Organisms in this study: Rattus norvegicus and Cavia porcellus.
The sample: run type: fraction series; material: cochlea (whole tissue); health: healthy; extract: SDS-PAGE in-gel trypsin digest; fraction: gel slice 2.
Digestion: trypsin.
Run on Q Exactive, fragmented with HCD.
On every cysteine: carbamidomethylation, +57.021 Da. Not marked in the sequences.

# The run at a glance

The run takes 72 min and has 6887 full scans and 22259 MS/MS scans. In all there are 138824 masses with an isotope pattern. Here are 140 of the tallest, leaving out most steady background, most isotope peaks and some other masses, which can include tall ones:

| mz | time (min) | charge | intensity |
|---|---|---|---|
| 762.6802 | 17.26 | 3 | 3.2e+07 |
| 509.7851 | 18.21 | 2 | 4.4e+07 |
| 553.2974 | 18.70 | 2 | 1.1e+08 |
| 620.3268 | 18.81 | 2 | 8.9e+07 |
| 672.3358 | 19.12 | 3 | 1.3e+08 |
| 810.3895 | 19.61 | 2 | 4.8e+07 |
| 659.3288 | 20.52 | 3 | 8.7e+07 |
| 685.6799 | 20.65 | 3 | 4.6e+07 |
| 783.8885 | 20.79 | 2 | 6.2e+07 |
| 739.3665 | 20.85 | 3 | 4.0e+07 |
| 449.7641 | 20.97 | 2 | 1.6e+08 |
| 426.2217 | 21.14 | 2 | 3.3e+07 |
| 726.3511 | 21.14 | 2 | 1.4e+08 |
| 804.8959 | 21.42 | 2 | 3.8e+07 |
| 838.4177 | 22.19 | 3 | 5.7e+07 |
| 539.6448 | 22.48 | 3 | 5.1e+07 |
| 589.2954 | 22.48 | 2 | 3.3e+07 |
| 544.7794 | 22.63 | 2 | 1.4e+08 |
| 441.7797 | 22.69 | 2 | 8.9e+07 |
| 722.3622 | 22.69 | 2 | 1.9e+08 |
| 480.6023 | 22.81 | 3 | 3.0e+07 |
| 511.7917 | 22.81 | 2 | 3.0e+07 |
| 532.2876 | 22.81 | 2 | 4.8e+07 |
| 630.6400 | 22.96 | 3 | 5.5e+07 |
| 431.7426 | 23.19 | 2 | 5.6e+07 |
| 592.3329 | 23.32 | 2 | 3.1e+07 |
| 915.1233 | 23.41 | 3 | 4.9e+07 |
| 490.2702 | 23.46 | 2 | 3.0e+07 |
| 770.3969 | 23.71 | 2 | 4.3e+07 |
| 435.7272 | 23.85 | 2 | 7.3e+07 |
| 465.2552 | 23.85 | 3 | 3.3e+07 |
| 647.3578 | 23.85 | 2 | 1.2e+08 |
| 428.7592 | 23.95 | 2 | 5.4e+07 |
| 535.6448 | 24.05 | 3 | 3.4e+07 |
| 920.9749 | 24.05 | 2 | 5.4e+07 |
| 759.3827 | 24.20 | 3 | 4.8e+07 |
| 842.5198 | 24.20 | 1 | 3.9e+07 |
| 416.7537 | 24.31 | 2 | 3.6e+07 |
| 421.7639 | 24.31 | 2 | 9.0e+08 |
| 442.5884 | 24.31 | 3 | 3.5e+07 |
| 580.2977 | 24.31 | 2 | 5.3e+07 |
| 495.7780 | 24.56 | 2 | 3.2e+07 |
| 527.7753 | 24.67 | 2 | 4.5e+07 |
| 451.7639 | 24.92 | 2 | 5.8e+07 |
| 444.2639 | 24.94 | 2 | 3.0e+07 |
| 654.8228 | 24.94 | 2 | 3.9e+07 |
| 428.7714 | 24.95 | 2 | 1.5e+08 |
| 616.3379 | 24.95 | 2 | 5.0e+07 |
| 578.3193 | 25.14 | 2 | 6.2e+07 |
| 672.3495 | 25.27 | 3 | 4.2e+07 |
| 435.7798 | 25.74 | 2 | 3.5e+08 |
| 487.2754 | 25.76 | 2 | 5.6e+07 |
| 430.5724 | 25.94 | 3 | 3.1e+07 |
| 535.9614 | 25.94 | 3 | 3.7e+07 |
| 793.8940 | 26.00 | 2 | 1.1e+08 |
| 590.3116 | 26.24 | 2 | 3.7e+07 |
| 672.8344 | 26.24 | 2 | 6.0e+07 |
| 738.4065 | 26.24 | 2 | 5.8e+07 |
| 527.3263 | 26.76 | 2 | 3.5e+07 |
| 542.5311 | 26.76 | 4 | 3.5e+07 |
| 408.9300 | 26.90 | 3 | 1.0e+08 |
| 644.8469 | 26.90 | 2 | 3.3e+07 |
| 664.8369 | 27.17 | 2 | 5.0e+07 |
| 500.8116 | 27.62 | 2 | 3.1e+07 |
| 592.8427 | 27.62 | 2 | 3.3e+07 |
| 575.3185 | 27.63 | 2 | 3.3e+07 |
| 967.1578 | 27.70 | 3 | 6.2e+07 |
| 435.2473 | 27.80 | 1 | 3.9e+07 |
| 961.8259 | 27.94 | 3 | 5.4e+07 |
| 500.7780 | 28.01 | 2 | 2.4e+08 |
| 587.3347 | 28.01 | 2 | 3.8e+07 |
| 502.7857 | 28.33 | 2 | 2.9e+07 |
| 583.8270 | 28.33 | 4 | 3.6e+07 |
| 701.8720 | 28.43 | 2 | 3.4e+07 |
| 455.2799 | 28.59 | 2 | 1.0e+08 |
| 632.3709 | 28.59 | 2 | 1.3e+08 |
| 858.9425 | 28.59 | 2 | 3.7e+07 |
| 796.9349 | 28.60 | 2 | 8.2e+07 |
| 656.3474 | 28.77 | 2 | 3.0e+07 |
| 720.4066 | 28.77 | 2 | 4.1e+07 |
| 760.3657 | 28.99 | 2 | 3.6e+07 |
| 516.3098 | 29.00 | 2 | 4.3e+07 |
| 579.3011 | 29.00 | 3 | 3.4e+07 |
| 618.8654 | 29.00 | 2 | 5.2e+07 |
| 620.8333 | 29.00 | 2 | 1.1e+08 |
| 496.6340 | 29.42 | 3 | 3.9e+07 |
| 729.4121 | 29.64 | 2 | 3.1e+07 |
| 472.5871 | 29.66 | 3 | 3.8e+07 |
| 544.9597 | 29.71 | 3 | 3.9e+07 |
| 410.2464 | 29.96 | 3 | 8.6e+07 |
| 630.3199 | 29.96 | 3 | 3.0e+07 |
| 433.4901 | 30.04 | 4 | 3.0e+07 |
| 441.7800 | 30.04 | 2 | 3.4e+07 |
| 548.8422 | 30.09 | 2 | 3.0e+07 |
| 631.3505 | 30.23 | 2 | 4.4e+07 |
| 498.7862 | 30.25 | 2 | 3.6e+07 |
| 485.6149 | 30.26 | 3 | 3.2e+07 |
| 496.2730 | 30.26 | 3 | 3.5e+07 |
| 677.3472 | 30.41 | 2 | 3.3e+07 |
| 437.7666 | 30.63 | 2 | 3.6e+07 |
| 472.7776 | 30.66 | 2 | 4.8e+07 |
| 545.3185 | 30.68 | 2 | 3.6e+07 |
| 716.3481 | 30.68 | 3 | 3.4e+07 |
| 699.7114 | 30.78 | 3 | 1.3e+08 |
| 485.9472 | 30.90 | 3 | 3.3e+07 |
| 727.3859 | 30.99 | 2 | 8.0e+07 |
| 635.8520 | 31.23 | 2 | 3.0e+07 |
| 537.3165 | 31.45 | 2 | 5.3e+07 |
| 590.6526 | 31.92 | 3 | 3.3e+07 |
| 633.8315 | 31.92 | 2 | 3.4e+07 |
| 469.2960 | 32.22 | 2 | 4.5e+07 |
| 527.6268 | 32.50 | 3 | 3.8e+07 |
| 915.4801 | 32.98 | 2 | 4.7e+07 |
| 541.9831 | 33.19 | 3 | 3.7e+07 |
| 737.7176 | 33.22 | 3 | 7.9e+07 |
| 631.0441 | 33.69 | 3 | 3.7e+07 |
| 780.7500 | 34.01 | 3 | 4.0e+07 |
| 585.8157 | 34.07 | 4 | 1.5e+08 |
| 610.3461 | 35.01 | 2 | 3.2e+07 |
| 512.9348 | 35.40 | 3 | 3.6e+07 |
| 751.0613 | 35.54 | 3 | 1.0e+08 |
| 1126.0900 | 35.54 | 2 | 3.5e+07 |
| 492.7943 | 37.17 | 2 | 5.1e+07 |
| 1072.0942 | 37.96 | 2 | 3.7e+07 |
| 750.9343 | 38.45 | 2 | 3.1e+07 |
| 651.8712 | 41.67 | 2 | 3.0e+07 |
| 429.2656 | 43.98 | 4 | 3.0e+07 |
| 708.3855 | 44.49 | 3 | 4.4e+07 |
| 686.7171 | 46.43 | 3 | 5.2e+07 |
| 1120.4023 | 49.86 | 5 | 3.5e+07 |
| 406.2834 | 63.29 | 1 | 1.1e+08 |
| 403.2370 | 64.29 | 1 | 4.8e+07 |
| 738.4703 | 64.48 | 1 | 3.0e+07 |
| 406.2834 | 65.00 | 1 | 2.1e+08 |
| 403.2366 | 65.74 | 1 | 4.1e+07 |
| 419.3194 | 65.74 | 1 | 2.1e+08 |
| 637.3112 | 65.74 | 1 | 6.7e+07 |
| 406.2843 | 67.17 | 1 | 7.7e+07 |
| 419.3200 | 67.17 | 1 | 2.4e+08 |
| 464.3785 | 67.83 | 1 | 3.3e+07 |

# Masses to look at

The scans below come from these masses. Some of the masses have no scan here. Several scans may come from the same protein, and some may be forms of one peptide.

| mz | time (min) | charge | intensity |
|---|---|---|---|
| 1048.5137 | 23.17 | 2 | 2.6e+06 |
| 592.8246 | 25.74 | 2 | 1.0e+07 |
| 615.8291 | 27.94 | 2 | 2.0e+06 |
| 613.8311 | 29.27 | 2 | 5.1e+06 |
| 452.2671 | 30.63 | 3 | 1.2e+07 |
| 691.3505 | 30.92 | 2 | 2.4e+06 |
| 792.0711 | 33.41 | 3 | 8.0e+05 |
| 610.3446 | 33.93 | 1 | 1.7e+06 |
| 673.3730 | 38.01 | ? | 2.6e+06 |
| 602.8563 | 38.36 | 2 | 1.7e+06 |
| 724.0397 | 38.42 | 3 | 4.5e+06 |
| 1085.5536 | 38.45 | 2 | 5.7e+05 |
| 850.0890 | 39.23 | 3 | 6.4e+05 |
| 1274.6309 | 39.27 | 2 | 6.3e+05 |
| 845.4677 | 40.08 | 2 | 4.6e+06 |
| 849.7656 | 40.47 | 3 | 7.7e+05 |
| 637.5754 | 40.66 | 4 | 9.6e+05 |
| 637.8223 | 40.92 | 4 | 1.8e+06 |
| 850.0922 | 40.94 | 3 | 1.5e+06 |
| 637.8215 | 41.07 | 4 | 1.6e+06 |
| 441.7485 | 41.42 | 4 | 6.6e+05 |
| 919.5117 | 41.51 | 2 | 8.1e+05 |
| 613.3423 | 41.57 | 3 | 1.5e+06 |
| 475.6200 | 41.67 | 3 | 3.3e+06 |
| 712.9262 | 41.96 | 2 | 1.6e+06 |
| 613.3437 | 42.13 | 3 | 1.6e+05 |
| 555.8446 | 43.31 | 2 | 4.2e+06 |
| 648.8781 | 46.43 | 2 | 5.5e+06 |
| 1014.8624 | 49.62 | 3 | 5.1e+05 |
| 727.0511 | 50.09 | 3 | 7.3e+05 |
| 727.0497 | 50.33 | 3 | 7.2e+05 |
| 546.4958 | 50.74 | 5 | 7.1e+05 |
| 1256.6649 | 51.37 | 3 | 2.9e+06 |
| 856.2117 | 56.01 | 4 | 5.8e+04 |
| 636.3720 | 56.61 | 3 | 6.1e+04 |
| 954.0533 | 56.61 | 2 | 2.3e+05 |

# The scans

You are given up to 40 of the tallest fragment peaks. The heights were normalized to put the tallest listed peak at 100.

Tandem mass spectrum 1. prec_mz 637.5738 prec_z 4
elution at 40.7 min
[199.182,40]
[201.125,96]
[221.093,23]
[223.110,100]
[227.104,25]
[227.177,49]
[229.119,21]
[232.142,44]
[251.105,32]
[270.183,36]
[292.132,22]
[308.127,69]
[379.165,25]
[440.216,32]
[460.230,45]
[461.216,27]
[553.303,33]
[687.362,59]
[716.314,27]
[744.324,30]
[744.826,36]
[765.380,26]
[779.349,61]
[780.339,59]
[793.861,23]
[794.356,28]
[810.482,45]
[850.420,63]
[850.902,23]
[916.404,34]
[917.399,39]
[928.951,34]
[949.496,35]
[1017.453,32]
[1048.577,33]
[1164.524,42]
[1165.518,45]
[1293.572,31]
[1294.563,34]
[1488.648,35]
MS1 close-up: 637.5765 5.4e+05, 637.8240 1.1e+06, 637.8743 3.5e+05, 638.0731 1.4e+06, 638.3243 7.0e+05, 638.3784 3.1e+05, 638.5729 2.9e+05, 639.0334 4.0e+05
Ranked matches:
  SLSYGAIGVIVGHEFTHGFDNNGR 90%
Protein: Phosphate regulating endopeptidase X-linked (Phex, G3V723)
Peak identities: y2 232.142 | y4 460.230 | y7 779.349 | y8 916.404 | y9 1017.453 | y10 1164.524 | y11 1293.572 | y13^2+ 744.324 | y14^2+ 793.861 | b2 201.125 | internal-IGV 270.183 | internal-YGA 292.132 | internal-SYG 308.127 | internal-SYGA 379.165 | y13^2+ isotope 744.826 | y14^2+ isotope 794.356 | y8 isotope 917.399 | y10 isotope 1165.518

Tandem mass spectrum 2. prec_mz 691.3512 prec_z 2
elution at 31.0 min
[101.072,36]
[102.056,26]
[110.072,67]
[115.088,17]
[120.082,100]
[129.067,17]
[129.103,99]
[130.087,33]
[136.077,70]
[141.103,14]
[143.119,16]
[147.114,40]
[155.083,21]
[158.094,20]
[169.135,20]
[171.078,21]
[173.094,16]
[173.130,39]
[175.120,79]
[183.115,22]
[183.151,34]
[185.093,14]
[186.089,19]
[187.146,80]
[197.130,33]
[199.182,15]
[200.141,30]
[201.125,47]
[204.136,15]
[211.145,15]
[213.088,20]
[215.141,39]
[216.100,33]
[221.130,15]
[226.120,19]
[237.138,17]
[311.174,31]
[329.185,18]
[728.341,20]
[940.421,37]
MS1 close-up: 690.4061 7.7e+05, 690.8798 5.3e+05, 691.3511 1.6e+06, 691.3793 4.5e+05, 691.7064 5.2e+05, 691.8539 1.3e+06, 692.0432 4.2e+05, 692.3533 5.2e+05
Ranked matches:
  ITNIPDEYFNR 99%
Protein: Lumican (Lum, P51886)
Peak identities: y1 175.120 | y5 728.341 | y7 940.421 | b2 215.141 | b3 329.185 | y1-17 158.094 | b2-18 197.130 | b3-18 311.174 | a2 187.146 | E immonium 102.056 | F immonium 120.082 | Y immonium 136.077

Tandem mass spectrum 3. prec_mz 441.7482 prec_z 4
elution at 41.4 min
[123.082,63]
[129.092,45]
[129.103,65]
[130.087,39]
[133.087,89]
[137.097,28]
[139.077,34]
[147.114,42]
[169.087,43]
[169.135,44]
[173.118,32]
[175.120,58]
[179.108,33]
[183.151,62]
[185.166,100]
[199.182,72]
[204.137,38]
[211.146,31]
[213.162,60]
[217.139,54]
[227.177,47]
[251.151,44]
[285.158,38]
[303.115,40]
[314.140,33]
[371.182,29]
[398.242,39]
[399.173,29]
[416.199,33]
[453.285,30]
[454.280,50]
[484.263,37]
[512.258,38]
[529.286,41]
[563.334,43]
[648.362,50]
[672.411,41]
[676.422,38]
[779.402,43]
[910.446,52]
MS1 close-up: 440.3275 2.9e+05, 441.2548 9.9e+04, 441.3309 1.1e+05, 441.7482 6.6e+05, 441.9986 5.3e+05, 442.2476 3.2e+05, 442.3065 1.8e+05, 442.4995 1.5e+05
Ranked matches:
  LLGNMIVIMMGHHLGK 99%
Protein: a variant or close relative of Hemoglobin subunit beta-1 (Hbb, P02091)
Peak identities: y1 147.114 | y2 204.137 | y4 454.280 | y6 648.362 | y7 779.402 | y8 910.446 | b2 227.177 | b4 398.242 | b5 529.286 | y1-18 129.103 | y1-17 130.087 | b5-17 512.258 | a2 199.182 | internal-LGN 285.158 | internal-GNM 303.115 | internal-LGNM 416.199

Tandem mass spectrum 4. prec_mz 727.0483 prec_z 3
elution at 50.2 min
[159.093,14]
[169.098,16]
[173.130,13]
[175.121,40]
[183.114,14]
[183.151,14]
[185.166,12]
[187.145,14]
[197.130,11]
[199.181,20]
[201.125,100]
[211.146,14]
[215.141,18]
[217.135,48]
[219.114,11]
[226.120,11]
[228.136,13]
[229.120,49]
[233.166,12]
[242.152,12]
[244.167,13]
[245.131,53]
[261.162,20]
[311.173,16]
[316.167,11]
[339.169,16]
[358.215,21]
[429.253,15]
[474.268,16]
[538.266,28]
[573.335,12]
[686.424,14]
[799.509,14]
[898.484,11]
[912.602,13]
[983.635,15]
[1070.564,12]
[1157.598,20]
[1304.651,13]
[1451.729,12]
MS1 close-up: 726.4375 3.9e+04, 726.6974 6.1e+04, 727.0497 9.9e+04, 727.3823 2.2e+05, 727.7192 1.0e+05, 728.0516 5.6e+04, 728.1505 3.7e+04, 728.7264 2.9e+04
Ranked matches:
  DLAPFLAFFSGDELHTVATK 90%
Protein: Otoancorin (Otoa, D4A6R6)
Peak identities: y8 898.484 | y10 1070.564 | y11 1157.598 | y12 1304.651 | y13 1451.729 | b2 229.120 | a2 201.125 | internal-APF 316.167 | internal-PFL 358.215 | internal-LAPF 429.253

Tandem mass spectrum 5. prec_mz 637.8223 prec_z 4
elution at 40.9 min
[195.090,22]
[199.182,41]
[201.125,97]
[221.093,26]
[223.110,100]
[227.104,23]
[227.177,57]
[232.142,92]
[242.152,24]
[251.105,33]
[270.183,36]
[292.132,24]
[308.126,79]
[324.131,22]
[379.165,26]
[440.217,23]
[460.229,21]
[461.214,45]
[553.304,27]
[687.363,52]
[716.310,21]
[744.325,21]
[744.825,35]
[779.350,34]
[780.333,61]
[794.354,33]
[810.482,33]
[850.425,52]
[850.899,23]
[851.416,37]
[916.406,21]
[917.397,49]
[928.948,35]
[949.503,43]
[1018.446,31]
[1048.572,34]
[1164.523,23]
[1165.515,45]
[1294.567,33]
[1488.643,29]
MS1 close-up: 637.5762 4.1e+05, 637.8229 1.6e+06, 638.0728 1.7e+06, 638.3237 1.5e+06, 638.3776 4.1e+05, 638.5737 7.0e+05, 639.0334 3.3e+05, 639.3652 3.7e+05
Relative to scan 1, the neutral mass is about 0.99 Da heavier. The peaks in common include that scan's b2 and y2. Moved by the same mass: scan 1's y4 to 461.214, y7 to 780.333, y8 to 917.397, y9 to 1018.446, y10 to 1165.515.
Ranked matches:
  SLSYGAIGVIVGHEFTHGFDNN[Deamidated]GR 95%
Protein: Phosphate regulating endopeptidase X-linked (Phex, G3V723)
Peak identities: y2 232.142 | y4 461.214 | y7 780.333 | y8 917.397 | y9 1018.446 | y10 1165.515 | y11 1294.567 | y12^2+ 716.310 | y13 1488.643 | y13^2+ 744.825 | y14^2+ 794.354 | y15^2+ 850.899 | y17^2+ 928.948 | b2 201.125 | internal-GH 195.090 | internal-YG 221.093 | internal-SY-28 223.110 | internal-GAI 242.152 | internal-SY 251.105 | internal-IGV 270.183 | internal-YGA 292.132 | internal-SYG 308.126 | internal-GHE 324.131 | internal-SYGA 379.165

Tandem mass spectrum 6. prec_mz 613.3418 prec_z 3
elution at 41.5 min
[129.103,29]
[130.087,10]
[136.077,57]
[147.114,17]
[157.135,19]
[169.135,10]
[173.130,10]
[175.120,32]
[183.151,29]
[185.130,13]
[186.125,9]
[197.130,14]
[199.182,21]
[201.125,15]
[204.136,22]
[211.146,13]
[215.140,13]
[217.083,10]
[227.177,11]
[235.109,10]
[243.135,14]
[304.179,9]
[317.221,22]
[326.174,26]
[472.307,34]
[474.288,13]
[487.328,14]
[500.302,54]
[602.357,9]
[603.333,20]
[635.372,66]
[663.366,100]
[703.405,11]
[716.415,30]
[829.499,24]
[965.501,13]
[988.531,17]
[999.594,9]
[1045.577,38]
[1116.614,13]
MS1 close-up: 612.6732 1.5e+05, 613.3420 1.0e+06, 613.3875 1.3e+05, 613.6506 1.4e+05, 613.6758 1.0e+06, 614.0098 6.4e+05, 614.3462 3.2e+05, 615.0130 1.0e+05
Ranked matches:
  RFPVYPLDFTDGIIGK 99%
Protein: Solute carrier family 4 member 11 (Slc4a11, D3ZVP9)
Peak identities: y1 147.114 | y2 204.136 | y3 317.221 | y5 487.328 | y6 602.357 | y7 703.405 | y9 965.501 | b2 304.179 | b4 500.302 | b5 663.366 | b8 988.531 | y1-18 129.103 | y1-17 130.087 | y2-18 186.125 | a4 472.307 | a5 635.372 | internal-PLD 326.174 | Y immonium 136.077

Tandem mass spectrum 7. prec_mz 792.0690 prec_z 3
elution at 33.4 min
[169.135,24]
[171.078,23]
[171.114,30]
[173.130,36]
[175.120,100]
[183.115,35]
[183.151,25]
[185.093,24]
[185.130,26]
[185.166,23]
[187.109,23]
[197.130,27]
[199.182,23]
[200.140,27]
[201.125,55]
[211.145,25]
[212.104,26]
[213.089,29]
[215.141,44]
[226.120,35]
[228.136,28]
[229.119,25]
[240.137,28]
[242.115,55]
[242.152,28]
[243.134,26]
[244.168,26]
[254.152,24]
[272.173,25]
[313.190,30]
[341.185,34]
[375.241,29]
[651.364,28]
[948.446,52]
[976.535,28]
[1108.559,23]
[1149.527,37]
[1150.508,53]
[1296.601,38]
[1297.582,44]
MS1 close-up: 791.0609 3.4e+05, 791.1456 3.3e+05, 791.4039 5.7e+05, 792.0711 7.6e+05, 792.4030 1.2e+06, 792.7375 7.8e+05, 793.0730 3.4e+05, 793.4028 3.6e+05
Ranked matches:
  TGTVVALEVAHFSNGGNTEDLSR 90%
Protein: Xanthine dehydrogenase/oxidase (Xdh, P22985)
Peak identities: y1 175.120 | y3 375.241 | y9 948.446 | y11 1149.527 | y12 1296.601 | y21^2+ 1108.559 | b3-18 242.115 | b4-18 341.185

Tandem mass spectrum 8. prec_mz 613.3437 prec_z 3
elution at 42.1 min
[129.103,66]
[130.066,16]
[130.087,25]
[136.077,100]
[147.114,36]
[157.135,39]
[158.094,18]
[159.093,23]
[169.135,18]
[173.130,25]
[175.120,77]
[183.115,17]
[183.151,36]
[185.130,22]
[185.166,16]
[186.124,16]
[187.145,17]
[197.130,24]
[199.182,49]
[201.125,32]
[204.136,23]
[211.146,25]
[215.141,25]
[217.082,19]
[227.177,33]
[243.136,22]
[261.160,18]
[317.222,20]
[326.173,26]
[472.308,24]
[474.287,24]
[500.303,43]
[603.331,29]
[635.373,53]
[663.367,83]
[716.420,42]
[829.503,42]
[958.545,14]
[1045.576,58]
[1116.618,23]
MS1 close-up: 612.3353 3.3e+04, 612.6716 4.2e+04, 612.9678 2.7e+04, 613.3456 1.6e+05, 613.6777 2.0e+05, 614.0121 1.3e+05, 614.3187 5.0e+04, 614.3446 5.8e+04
The same precursor as scan 6. Recurring here: scan 6's b4, b5, y1, y2 and y3.
Ranked matches:
  RFPVYPLDFTDGIIGK 90%
Protein: Solute carrier family 4 member 11 (Slc4a11, D3ZVP9)
Peak identities: y1 147.114 | y2 204.136 | y3 317.222 | b4 500.303 | b5 663.367 | y1-18 129.103 | y1-17 130.087 | y2-18 186.124 | a4 472.308 | a5 635.373 | internal-PLD 326.173 | Y immonium 136.077

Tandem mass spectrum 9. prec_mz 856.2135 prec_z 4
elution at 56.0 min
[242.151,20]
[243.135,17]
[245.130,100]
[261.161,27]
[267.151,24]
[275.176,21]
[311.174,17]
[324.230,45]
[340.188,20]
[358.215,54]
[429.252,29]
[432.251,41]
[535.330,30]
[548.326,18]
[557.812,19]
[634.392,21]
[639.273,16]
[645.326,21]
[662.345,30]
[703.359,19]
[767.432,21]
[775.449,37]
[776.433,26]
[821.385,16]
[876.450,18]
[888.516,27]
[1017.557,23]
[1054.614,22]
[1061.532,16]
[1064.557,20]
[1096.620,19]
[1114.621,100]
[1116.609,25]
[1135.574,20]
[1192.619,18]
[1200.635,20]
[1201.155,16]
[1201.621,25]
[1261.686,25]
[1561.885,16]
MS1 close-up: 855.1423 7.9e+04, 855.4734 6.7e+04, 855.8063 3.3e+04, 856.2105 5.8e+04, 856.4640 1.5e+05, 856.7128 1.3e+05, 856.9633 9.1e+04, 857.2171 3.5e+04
Ranked matches:
  DLAPFLAFFSGDELHTVATKFPEILQQTASK 60%
Protein: Otoancorin (Otoa, D4A6R6), if the peptide is right
Peak identities: y6 662.345 | y7 775.449 | y8 888.516 | y9 1017.557 | y10 1114.621 | y10^2+ 557.812 | y11 1261.686 | y14 1561.885 | y22^2+ 1200.635 | y6-17 645.326 | y10-18 1096.620 | internal-PEI 340.188 | internal-PFL 358.215 | internal-LAPF 429.252

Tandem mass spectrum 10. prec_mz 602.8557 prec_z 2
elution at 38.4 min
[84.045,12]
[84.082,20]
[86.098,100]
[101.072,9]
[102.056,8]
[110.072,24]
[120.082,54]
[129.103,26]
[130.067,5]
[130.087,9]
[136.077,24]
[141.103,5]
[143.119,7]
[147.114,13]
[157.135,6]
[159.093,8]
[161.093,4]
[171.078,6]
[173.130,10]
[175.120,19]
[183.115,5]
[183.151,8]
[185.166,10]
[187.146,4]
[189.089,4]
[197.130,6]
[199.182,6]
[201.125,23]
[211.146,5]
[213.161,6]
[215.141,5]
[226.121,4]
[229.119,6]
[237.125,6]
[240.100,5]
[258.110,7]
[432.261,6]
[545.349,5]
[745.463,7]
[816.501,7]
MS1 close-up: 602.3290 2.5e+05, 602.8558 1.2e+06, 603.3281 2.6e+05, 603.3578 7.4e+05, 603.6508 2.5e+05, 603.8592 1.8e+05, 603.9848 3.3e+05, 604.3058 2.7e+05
Ranked matches:
  TSSLASLLGISR 99%
Protein: Solute carrier family 4 member 11 (Slc4a11, D3ZVP9)
Peak identities: y1 175.120 | y4 432.261 | y5 545.349 | y7 745.463 | y8 816.501 | b2 189.089 | b2-18 171.078 | b3-18 258.110 | a2 161.093 | L/I immonium 86.098

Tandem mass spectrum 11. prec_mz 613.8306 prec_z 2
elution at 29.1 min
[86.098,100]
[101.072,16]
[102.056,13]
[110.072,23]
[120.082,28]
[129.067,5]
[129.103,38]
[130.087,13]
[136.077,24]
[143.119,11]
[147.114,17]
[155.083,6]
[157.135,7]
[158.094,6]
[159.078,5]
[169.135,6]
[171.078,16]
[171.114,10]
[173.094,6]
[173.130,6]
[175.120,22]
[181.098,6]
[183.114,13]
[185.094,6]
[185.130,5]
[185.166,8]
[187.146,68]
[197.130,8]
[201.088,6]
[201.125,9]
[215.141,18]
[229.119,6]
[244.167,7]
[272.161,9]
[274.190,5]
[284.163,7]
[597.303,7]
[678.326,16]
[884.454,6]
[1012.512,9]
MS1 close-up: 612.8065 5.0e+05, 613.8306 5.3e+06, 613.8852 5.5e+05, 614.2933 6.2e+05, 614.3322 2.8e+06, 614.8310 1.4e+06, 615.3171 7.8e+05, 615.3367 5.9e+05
Ranked matches:
  TLGAAEHCIVR 99%
Protein: Kelch-like family member 34 (Klhl34, D3ZY10)
Peak identities: y1 175.120 | y2 274.190 | y7 884.454 | y9 1012.512 | b2 215.141 | b3 272.161 | y1-17 158.094 | b2-18 197.130 | a2 187.146 | a3 244.167 | internal-GA-28 101.072 | internal-GA 129.067 | internal-LG-28 143.119 | internal-LG 171.114 | internal-AE-28 173.094 | internal-AE 201.088 | L/I immonium 86.098 | E immonium 102.056 | H immonium 110.072

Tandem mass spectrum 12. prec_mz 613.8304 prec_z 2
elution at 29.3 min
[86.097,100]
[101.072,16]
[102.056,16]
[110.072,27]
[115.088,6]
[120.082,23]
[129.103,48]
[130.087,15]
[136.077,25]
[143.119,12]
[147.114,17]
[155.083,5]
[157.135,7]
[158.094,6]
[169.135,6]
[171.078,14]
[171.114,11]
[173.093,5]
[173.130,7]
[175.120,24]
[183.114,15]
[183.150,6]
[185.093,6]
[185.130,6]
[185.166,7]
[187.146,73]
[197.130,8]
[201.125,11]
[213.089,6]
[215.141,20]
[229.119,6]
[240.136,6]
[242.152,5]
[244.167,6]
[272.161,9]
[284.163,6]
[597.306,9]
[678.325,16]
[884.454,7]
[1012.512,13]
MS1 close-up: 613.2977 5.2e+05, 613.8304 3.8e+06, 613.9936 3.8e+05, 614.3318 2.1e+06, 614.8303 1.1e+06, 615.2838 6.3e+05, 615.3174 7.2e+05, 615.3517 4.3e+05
The same precursor as scan 11 and at about the same time. Shared peaks include scan 11's b2, b3, y1, y7 and y9.
Ranked matches:
  TLGAAEHCIVR 90%
Protein: Kelch-like family member 34 (Klhl34, D3ZY10)
Peak identities: y1 175.120 | y7 884.454 | y9 1012.512 | b2 215.141 | b3 272.161 | y1-17 158.094 | b2-18 197.130 | a2 187.146 | a3 244.167 | internal-LG-28 143.119 | internal-LG 171.114 | internal-LGA 242.152 | L/I immonium 86.097 | E immonium 102.056 | H immonium 110.072

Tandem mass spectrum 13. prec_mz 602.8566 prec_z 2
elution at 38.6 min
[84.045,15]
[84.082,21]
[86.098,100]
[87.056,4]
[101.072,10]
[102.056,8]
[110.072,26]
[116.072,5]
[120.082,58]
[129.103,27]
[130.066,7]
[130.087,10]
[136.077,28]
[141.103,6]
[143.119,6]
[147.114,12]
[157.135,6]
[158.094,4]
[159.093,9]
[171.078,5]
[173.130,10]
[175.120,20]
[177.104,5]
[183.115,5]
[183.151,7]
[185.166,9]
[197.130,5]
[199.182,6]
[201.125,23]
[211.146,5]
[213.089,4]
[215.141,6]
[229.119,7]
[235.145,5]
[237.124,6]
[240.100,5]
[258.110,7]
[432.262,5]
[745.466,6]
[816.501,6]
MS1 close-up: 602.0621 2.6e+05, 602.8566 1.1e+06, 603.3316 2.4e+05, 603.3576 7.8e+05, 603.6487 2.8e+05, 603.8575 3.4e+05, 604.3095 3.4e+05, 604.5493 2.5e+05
Same precursor as scan 10 and at about the same time. Recurring here: scan 10's y1, y4, y7 and y8.
Ranked matches:
  TSSLASLLGISR 90%
Protein: Solute carrier family 4 member 11 (Slc4a11, D3ZVP9)
Peak identities: y1 175.120 | y4 432.262 | y7 745.466 | y8 816.501 | y1-17 158.094 | b2-18 171.078 | b3-18 258.110 | L/I immonium 86.098

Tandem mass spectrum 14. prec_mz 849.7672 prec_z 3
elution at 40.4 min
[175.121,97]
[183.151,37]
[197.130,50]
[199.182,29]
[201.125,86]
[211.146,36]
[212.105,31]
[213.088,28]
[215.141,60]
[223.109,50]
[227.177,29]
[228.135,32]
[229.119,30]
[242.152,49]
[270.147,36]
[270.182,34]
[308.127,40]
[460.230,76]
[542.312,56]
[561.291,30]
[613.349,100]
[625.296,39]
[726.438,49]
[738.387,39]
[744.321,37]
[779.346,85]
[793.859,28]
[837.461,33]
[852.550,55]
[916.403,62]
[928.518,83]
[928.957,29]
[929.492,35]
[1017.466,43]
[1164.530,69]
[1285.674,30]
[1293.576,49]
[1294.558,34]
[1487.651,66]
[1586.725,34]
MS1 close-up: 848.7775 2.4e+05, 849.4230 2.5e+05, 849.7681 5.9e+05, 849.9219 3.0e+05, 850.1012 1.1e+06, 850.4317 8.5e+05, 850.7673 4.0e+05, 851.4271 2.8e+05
The same neutral mass as scan 1, in a different charge state and at about the same time. The peaks in common include that scan's y4, y7, y8, y9, y10, y11, y13^2+ and y14^2+.
Ranked matches:
  SLSYGAIGVIVGHEFTHGFDNNGR 90%
Protein: Phosphate regulating endopeptidase X-linked (Phex, G3V723)
Peak identities: y1 175.121 | y4 460.230 | y7 779.346 | y8 916.403 | y9 1017.466 | y10 1164.530 | y11 1293.576 | y13 1487.651 | y13^2+ 744.321 | y14 1586.725 | y14^2+ 793.859 | b2 201.125 | b3-18 270.147 | internal-GAI 242.152 | internal-IGV 270.182 | internal-SYG 308.127

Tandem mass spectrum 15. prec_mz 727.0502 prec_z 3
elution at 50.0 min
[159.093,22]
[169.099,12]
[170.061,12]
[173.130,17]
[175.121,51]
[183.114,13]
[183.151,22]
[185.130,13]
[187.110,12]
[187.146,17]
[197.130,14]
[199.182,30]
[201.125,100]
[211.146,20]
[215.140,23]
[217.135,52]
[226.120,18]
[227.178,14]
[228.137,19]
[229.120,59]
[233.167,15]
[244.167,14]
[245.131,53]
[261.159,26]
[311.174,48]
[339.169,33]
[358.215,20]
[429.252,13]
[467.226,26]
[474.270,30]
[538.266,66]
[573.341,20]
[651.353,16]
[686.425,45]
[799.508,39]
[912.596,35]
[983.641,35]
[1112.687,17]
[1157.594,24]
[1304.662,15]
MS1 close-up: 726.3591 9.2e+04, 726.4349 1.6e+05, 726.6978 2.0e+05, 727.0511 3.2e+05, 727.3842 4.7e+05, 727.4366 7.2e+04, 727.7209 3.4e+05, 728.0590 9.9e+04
The same precursor as scan 4 and at about the same time. Shared peaks include that scan's b2, y11 and y12.
Ranked matches:
  DLAPFLAFFSGDELHTVATK 60%
Protein: Otoancorin (Otoa, D4A6R6), if the peptide is right
Peak identities: y11 1157.594 | y12 1304.662 | b2 229.120 | a2 201.125

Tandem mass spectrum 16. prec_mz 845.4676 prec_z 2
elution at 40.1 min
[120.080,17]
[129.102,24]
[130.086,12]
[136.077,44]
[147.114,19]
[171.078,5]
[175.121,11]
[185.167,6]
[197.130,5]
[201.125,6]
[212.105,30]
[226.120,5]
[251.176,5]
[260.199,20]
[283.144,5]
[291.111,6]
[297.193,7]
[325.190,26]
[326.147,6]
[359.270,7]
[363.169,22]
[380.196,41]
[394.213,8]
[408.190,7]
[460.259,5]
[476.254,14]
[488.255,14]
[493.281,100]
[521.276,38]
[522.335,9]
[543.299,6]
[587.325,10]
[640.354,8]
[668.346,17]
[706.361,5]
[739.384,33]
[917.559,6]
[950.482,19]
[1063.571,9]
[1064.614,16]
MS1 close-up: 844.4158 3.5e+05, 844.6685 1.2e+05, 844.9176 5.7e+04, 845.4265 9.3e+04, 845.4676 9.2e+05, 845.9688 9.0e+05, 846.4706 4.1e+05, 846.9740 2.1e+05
Ranked matches: no confident match

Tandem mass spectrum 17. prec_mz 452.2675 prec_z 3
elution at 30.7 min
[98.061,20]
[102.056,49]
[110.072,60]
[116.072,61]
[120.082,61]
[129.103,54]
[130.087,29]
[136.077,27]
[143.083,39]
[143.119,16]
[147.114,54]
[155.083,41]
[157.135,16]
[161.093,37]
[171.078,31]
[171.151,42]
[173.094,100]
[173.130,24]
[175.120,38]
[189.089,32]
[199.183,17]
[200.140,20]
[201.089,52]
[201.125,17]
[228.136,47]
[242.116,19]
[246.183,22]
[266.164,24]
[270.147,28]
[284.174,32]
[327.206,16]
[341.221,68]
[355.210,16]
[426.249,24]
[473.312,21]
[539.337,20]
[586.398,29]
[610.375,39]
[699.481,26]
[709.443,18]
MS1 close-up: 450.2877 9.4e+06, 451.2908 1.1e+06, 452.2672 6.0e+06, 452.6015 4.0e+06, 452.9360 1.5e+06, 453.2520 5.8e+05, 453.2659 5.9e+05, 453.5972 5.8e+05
Ranked matches:
  STVVSTAVALAAHK 99%
Protein: a variant or close relative of Xanthine dehydrogenase/oxidase (Xdh, P22985)
Peak identities: y1 147.114 | y2 284.174 | y3 355.210 | y4 426.249 | y5 539.337 | y6 610.375 | y7 709.443 | b2 189.089 | y1-18 129.103 | y1-17 130.087 | y2-18 266.164 | b2-18 171.078 | b3-18 270.147 | a2 161.093 | internal-ALAA 327.206 | H immonium 110.072

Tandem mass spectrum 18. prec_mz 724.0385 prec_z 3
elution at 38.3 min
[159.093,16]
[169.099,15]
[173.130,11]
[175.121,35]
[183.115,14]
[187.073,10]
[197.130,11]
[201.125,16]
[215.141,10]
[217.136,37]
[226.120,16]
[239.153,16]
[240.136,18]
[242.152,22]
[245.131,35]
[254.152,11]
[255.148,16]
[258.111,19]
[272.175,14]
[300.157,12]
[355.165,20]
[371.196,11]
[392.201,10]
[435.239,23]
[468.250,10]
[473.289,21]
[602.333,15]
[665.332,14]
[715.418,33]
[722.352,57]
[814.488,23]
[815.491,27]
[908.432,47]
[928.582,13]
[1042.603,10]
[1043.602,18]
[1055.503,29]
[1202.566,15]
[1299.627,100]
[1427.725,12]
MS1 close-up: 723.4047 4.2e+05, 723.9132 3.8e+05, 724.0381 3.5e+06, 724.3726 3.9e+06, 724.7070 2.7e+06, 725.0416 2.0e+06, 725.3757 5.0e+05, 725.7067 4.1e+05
Ranked matches:
  FPAGELQKPFFWGTEYPR 99%
Protein: Phosphate regulating endopeptidase X-linked (Phex, G3V723)
Peak identities: y1 175.121 | y2 272.175 | y3 435.239 | y5 665.332 | y6 722.352 | y7 908.432 | y8 1055.503 | y9 1202.566 | y10 1299.627 | y11 1427.725 | b2 245.131 | y2-17 255.148 | a2 217.136 | internal-PA 169.099 | internal-GE 187.073 | internal-PAG 226.120 | internal-LQ 242.152 | internal-AGE 258.111 | internal-GEL 300.157 | internal-PAGE 355.165 | internal-ELQ 371.196 | internal-PFF 392.201 | internal-PAGEL 468.250 | W immonium 159.093

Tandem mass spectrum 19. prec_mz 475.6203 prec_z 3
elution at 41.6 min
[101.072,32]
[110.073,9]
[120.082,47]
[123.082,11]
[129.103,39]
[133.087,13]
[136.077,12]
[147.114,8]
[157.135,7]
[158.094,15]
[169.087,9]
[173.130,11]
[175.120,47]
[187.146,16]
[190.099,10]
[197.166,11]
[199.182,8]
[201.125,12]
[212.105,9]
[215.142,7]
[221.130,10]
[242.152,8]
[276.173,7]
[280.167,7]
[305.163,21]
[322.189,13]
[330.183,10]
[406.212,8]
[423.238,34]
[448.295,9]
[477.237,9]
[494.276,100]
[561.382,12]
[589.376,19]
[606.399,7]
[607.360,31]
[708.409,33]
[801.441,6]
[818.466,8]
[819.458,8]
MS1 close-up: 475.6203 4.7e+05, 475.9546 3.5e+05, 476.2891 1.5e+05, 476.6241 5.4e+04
Ranked matches:
  KFSLLQTLATFR 99%
Protein: Phosphate regulating endopeptidase X-linked (Phex, G3V723)
Peak identities: y1 175.120 | y2 322.189 | y3 423.238 | y4 494.276 | y5 607.360 | y6 708.409 | b2 276.173 | b5 589.376 | y1-17 158.094 | y2-17 305.163 | y3-17 406.212 | a5 561.382 | internal-SL-28 173.130 | internal-TL-28 187.146 | internal-SL 201.125 | internal-TL 215.142 | internal-LQ 242.152 | Q immonium 101.072 | F immonium 120.082

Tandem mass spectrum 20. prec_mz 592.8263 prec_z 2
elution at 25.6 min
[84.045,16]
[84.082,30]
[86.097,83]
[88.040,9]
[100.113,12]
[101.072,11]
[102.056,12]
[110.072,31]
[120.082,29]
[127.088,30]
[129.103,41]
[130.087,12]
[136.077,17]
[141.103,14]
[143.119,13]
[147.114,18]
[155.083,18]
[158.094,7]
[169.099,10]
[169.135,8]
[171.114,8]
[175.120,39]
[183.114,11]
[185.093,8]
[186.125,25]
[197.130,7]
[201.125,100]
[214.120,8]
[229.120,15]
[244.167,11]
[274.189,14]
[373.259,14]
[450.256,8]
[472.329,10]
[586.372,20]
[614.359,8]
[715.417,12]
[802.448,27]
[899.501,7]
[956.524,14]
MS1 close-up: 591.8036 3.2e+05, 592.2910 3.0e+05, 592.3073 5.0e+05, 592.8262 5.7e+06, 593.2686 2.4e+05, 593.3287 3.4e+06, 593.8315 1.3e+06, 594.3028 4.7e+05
Ranked matches:
  DIGPSENVVVR 99%
Protein: Phosphate regulating endopeptidase X-linked (Phex, G3V723)
Peak identities: y1 175.120 | y2 274.189 | y3 373.259 | y4 472.329 | y5 586.372 | y6 715.417 | y7 802.448 | y8 899.501 | y8^2+ 450.256 | y9 956.524 | b2 229.120 | y1-17 158.094 | a1 88.040 | a2 201.125 | internal-GP-28 127.088 | internal-IG-28 143.119 | internal-GP 155.083 | internal-IG 171.114 | internal-PS 185.093 | internal-NV-28 186.125 | internal-NV 214.120 | E-18 immonium 84.045 | L/I immonium 86.097 | E immonium 102.056

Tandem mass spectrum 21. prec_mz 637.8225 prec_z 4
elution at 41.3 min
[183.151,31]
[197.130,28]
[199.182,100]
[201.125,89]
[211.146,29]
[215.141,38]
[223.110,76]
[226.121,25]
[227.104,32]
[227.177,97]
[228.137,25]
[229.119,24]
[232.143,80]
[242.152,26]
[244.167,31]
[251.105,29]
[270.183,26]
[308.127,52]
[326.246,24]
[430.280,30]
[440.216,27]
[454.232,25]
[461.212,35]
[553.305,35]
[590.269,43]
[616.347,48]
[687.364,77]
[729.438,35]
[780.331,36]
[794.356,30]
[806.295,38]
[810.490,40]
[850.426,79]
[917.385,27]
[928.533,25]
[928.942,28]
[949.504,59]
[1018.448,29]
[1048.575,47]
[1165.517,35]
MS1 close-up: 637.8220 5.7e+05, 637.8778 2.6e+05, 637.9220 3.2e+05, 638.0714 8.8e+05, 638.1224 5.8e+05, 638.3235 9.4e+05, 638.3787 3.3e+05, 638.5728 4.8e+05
The same precursor as scan 5 and at about the same time. The peaks in common include that scan's y2, y4, y7, y8, y9, y10, y14^2+ and y17^2+.
Ranked matches:
  SLSYGAIGVIVGHEFTHGFDNN[Deamidated]GR 85%
Protein: Phosphate regulating endopeptidase X-linked (Phex, G3V723)
Peak identities: y2 232.143 | y4 461.212 | y7 780.331 | y8 917.385 | y9 1018.448 | y10 1165.517 | y14^2+ 794.356 | y17^2+ 928.942 | b2 201.125 | internal-GAI 242.152 | internal-IGV 270.183 | internal-SYG 308.127

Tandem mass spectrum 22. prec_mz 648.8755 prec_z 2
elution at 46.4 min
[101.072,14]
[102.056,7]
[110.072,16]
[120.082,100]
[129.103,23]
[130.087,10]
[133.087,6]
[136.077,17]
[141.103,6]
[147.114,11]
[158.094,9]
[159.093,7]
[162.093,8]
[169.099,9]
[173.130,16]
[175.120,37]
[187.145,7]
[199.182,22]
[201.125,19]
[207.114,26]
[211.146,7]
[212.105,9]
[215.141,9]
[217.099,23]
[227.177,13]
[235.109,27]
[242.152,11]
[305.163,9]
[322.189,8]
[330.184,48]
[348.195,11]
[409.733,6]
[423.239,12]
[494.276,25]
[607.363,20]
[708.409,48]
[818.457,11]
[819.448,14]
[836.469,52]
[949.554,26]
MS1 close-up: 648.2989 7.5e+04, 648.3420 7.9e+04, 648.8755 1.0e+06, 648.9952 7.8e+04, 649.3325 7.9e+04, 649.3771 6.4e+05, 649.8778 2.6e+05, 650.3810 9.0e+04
Against scan 19, the neutral mass is about 128.10 Da lighter. Shared peaks include scan 19's y1, y2, y3, y4, y5 and y6.
Ranked matches:
  FSLLQTLATFR 99%
Protein: Phosphate regulating endopeptidase X-linked (Phex, G3V723)
Peak identities: y1 175.120 | y2 322.189 | y3 423.239 | y4 494.276 | y5 607.363 | y6 708.409 | y7 836.469 | y8 949.554 | b2 235.109 | b3 348.195 | y1-17 158.094 | y2-17 305.163 | y7-18 818.457 | y7-17 819.448 | y7-18^2+ 409.733 | b2-18 217.099 | b3-18 330.184 | a2 207.114 | internal-SL-28 173.130 | internal-TL-28 187.145 | internal-LL-28 199.182 | internal-SL 201.125 | internal-TL 215.141 | internal-LL 227.177 | internal-LQ 242.152 | Q immonium 101.072 | F immonium 120.082

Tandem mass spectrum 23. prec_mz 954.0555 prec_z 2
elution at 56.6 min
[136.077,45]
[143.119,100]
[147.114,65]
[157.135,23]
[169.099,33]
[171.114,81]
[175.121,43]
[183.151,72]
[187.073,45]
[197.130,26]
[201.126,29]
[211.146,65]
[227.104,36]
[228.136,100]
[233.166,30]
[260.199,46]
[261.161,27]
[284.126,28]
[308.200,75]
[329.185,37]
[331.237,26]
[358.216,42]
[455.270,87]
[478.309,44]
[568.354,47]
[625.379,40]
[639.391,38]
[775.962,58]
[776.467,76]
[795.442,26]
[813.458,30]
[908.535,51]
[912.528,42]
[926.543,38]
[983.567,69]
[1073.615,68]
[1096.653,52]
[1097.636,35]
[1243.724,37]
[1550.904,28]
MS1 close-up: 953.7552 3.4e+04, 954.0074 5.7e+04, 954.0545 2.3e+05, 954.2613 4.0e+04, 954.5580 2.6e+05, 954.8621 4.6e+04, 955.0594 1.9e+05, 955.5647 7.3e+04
Ranked matches:
  AVGEPPLFLASSIFFAIK 99%
Protein: Xanthine dehydrogenase/oxidase (Xdh, P22985)
Peak identities: y1 147.114 | y2 260.199 | y3 331.237 | y4 478.309 | y5 625.379 | y8 912.528 | y9 983.567 | y10 1096.653 | y11 1243.724 | y14 1550.904 | y14^2+ 775.962 | b2 171.114 | b3 228.136 | a2 143.119 | internal-PL-28 183.151 | internal-GE 187.073 | internal-SI 201.126 | internal-PL 211.146 | internal-EP 227.104 | internal-LF-28 233.166 | internal-LF 261.161 | internal-GEP 284.126 | internal-PPL 308.200 | internal-PLF 358.216 | internal-PPLF 455.270 | internal-PPLFL 568.354 | internal-PPLFLA 639.391 | y14^2+ isotope 776.467

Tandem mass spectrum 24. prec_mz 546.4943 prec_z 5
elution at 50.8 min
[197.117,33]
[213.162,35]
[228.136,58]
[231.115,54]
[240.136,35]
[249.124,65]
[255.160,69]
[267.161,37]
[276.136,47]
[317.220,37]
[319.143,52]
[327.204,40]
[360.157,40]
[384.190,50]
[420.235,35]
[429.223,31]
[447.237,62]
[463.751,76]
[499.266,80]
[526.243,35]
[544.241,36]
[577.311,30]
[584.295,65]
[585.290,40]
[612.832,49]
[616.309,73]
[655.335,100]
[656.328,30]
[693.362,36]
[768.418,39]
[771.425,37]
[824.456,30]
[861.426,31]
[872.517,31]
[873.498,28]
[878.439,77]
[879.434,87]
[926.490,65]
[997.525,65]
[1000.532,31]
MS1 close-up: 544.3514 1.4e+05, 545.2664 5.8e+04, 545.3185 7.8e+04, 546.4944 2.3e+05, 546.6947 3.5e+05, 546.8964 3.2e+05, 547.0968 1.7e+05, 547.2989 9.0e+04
Ranked matches:
  EFTPSAQAAFQKVVAGVASALAHKYH 90%
Protein: a variant or close relative of Hemoglobin subunit beta-1 (Hbb, P02091)
Peak identities: y2 319.143 | y3 447.237 | y4 584.295 | y5 655.335 | y6 768.418 | y7^2+ 420.235 | y8 926.490 | y8^2+ 463.751 | y9 997.525 | y9^2+ 499.266 | y11^2+ 577.311 | y12^2+ 612.832 | y3-18 429.223 | b3-18 360.157 | b5-18 544.241 | a2 249.124 | internal-VAG 228.136 | internal-FQ 276.136 | internal-VVAG 327.204 | internal-PSAQ 384.190

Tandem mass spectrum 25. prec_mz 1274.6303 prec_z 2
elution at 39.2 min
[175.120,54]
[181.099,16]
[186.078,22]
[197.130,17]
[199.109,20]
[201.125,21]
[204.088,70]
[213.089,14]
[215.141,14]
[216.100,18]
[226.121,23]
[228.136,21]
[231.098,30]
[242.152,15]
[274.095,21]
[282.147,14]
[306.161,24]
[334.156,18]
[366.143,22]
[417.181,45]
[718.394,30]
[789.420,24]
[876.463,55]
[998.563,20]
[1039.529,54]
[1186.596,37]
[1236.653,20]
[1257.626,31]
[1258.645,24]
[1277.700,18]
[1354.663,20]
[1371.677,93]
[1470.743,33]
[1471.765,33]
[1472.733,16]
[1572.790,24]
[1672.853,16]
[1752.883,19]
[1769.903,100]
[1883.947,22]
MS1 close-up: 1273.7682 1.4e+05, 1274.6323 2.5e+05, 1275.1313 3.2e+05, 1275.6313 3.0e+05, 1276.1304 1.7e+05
Ranked matches:
  TEWFTNPTTVNAFYSASTNQIR 99%
Protein: Phosphate regulating endopeptidase X-linked (Phex, G3V723)
Peak identities: y1 175.120 | y6 718.394 | y7 789.420 | y8 876.463 | y9 1039.529 | y10 1186.596 | y11 1257.626 | y12 1371.677 | y13 1470.743 | y15 1672.853 | y16 1769.903 | y17 1883.947 | b2 231.098 | b3 417.181 | y12-17 1354.663 | y16-17 1752.883 | b2-18 213.089 | internal-PT-18 181.099 | internal-PT 199.109 | internal-TV 201.125 | internal-TN 216.100 | internal-QI 242.152 | internal-WF-28 306.161 | internal-WF 334.156

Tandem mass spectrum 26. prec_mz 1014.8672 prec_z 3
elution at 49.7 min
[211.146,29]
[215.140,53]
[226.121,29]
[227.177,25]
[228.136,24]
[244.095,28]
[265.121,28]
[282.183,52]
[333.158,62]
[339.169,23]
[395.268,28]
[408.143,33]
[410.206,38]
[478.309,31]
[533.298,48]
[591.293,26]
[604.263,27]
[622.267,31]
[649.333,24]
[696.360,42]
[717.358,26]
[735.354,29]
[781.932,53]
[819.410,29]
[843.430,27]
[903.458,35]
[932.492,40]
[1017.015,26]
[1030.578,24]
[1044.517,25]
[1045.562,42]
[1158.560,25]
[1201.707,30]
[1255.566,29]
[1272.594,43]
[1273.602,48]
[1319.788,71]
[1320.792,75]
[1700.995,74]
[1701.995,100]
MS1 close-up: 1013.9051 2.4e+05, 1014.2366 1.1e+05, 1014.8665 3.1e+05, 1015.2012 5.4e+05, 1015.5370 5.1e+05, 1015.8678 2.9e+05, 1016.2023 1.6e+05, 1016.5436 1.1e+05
Ranked matches:
  ITYEDLPAIITIQDAINNNSFYGSEIK 90%
Protein: Xanthine dehydrogenase/oxidase (Xdh, P22985)
Peak identities: y5 533.298 | y6 696.360 | y7 843.430 | y9 1044.517 | y10 1158.560 | y11 1272.594 | b2 215.140 | b5 622.267 | b6 735.354 | b8 903.458 | y11-17 1255.566 | b5-18 604.263 | b6-18 717.358 | internal-LPA 282.183 | internal-LPAI 395.268 | internal-YED 408.143 | y11 isotope 1273.602

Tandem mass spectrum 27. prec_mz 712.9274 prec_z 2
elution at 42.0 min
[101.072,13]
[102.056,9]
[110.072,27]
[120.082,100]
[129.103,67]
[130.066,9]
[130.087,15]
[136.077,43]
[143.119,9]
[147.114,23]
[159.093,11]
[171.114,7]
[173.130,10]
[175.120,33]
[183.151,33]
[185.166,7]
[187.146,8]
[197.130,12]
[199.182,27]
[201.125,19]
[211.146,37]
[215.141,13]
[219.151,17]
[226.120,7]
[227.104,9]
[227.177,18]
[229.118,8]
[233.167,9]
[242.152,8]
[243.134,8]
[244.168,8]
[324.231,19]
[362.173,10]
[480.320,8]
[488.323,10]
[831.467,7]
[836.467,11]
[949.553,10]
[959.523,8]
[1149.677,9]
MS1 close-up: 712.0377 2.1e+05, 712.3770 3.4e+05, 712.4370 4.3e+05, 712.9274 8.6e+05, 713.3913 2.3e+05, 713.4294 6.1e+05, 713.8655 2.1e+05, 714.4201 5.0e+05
Relative to scan 22, the neutral mass is about 128.10 Da heavier. Shared peaks include scan 22's y1, y7 and y8.
Ranked matches:
  KFSLLQTLATFR 90%
Protein: Phosphate regulating endopeptidase X-linked (Phex, G3V723)
Peak identities: y1 175.120 | y7 836.467 | y8 949.553 | y10 1149.677 | Q immonium 101.072 | F immonium 120.082

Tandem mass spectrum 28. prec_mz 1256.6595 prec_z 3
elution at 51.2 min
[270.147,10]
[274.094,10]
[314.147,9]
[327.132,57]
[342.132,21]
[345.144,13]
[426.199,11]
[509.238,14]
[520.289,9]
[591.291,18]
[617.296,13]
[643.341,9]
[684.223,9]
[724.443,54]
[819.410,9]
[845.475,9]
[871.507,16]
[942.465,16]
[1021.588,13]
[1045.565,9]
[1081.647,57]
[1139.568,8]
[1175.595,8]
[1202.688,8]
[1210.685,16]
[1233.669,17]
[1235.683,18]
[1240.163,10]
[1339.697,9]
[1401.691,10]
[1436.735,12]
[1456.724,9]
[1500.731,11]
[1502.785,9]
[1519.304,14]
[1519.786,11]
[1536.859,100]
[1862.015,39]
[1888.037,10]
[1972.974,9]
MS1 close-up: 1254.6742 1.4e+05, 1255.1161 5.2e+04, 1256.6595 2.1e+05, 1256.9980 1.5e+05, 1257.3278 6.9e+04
Ranked matches:
  DQTVSLSPSLFN[Deamidated]PEDFKPLDPTQEPIFPPELLR 60%
  DQTVSLSPSLFNPEDFKPLDPTQEPIFPPELLR isolated at M+1 15%
Protein: Xanthine dehydrogenase/oxidase (Xdh, P22985), if the peptide is right
Peak identities under the best match: y6 724.443 | y7 871.507 | y9 1081.647 | y10 1210.685 | y13 1536.859 | y16 1862.015 | y26^2+ 1519.304 | b3 345.144 | b11 1175.595 | y13-17 1519.786 | b3-18 327.132 | b4-18 426.199 | internal-N[Deamidated]PE 342.132 | internal-PEDFK 617.296

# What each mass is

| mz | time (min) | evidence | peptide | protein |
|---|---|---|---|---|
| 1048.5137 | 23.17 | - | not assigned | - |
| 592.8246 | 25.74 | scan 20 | DIGPSENVVVR | Phex |
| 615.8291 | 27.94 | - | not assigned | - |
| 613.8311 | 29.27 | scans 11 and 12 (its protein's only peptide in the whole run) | TLGAAEHCIVR | Klhl34 (rests on one peptide) |
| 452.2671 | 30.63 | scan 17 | STVVSTAVALAAHK | a variant or close relative of Xdh |
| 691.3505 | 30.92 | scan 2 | ITNIPDEYFNR | Lum |
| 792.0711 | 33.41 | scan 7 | TGTVVALEVAHFSNGGNTEDLSR | Xdh |
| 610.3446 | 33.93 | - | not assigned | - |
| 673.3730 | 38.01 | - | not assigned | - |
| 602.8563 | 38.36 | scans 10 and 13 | TSSLASLLGISR | Slc4a11 |
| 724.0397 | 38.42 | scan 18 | FPAGELQKPFFWGTEYPR | Phex |
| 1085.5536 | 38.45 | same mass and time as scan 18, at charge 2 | FPAGELQKPFFWGTEYPR | Phex |
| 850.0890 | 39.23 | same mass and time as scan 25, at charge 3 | TEWFTNPTTVNAFYSASTNQIR | Phex |
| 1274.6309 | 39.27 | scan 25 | TEWFTNPTTVNAFYSASTNQIR | Phex |
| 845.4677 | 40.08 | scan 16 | not assigned | - |
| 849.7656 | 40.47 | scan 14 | SLSYGAIGVIVGHEFTHGFDNNGR | Phex |
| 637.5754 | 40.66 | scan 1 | SLSYGAIGVIVGHEFTHGFDNNGR | Phex |
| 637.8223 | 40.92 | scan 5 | SLSYGAIGVIVGHEFTHGFDNN[Deamidated]GR | Phex |
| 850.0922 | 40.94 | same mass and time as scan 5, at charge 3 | SLSYGAIGVIVGHEFTHGFDNN[Deamidated]GR | Phex |
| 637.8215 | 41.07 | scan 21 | SLSYGAIGVIVGHEFTHGFDNN[Deamidated]GR | Phex |
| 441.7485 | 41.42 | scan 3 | LLGNMIVIMMGHHLGK | a variant or close relative of Hbb |
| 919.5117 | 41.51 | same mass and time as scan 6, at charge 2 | RFPVYPLDFTDGIIGK | Slc4a11 |
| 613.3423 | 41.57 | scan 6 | RFPVYPLDFTDGIIGK | Slc4a11 |
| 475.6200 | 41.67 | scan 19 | KFSLLQTLATFR | Phex |
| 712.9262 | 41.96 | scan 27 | KFSLLQTLATFR | Phex |
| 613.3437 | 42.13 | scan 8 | RFPVYPLDFTDGIIGK | Slc4a11 |
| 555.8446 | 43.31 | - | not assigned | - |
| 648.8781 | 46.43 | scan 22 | FSLLQTLATFR | Phex |
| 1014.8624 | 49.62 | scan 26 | ITYEDLPAIITIQDAINNNSFYGSEIK | Xdh |
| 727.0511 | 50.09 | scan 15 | DLAPFLAFFSGDELHTVATK (uncertain) | Otoa, if the peptide is right |
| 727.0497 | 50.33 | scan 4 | DLAPFLAFFSGDELHTVATK | Otoa |
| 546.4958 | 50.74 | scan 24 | EFTPSAQAAFQKVVAGVASALAHKYH | a variant or close relative of Hbb |
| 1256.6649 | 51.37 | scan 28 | DQTVSLSPSLFN[Deamidated]PEDFKPLDPTQEPIFPPELLR (uncertain) | Xdh, if the peptide is right |
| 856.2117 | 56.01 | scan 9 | DLAPFLAFFSGDELHTVATKFPEILQQTASK (uncertain) | Otoa, if the peptide is right |
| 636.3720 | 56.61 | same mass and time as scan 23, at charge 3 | AVGEPPLFLASSIFFAIK | Xdh |
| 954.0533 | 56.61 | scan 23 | AVGEPPLFLASSIFFAIK | Xdh |

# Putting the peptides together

- Scans 1, 5, 14, 18, 19, 20, 21, 22, 25 and 27: 6 peptides of Phosphate regulating endopeptidase X-linked (Phex, G3V723). These scans cover residues 184-195, 332-342 and 528-591 of its 749 residues.
- Scans 3 and 24: 2 peptides of Hemoglobin subunit beta-1 (Hbb, P02091) or of its close relatives.
- Scans 6, 8, 10 and 13: 2 peptides of Solute carrier family 4 member 11 (Slc4a11, D3ZVP9). These scans cover residues 322-337 and 497-508 of its 862 residues.
- Scans 7, 17, 23 and 26: 4 peptides of Xanthine dehydrogenase/oxidase (Xdh, P22985) or of its close relatives. Scan 28 may belong here too.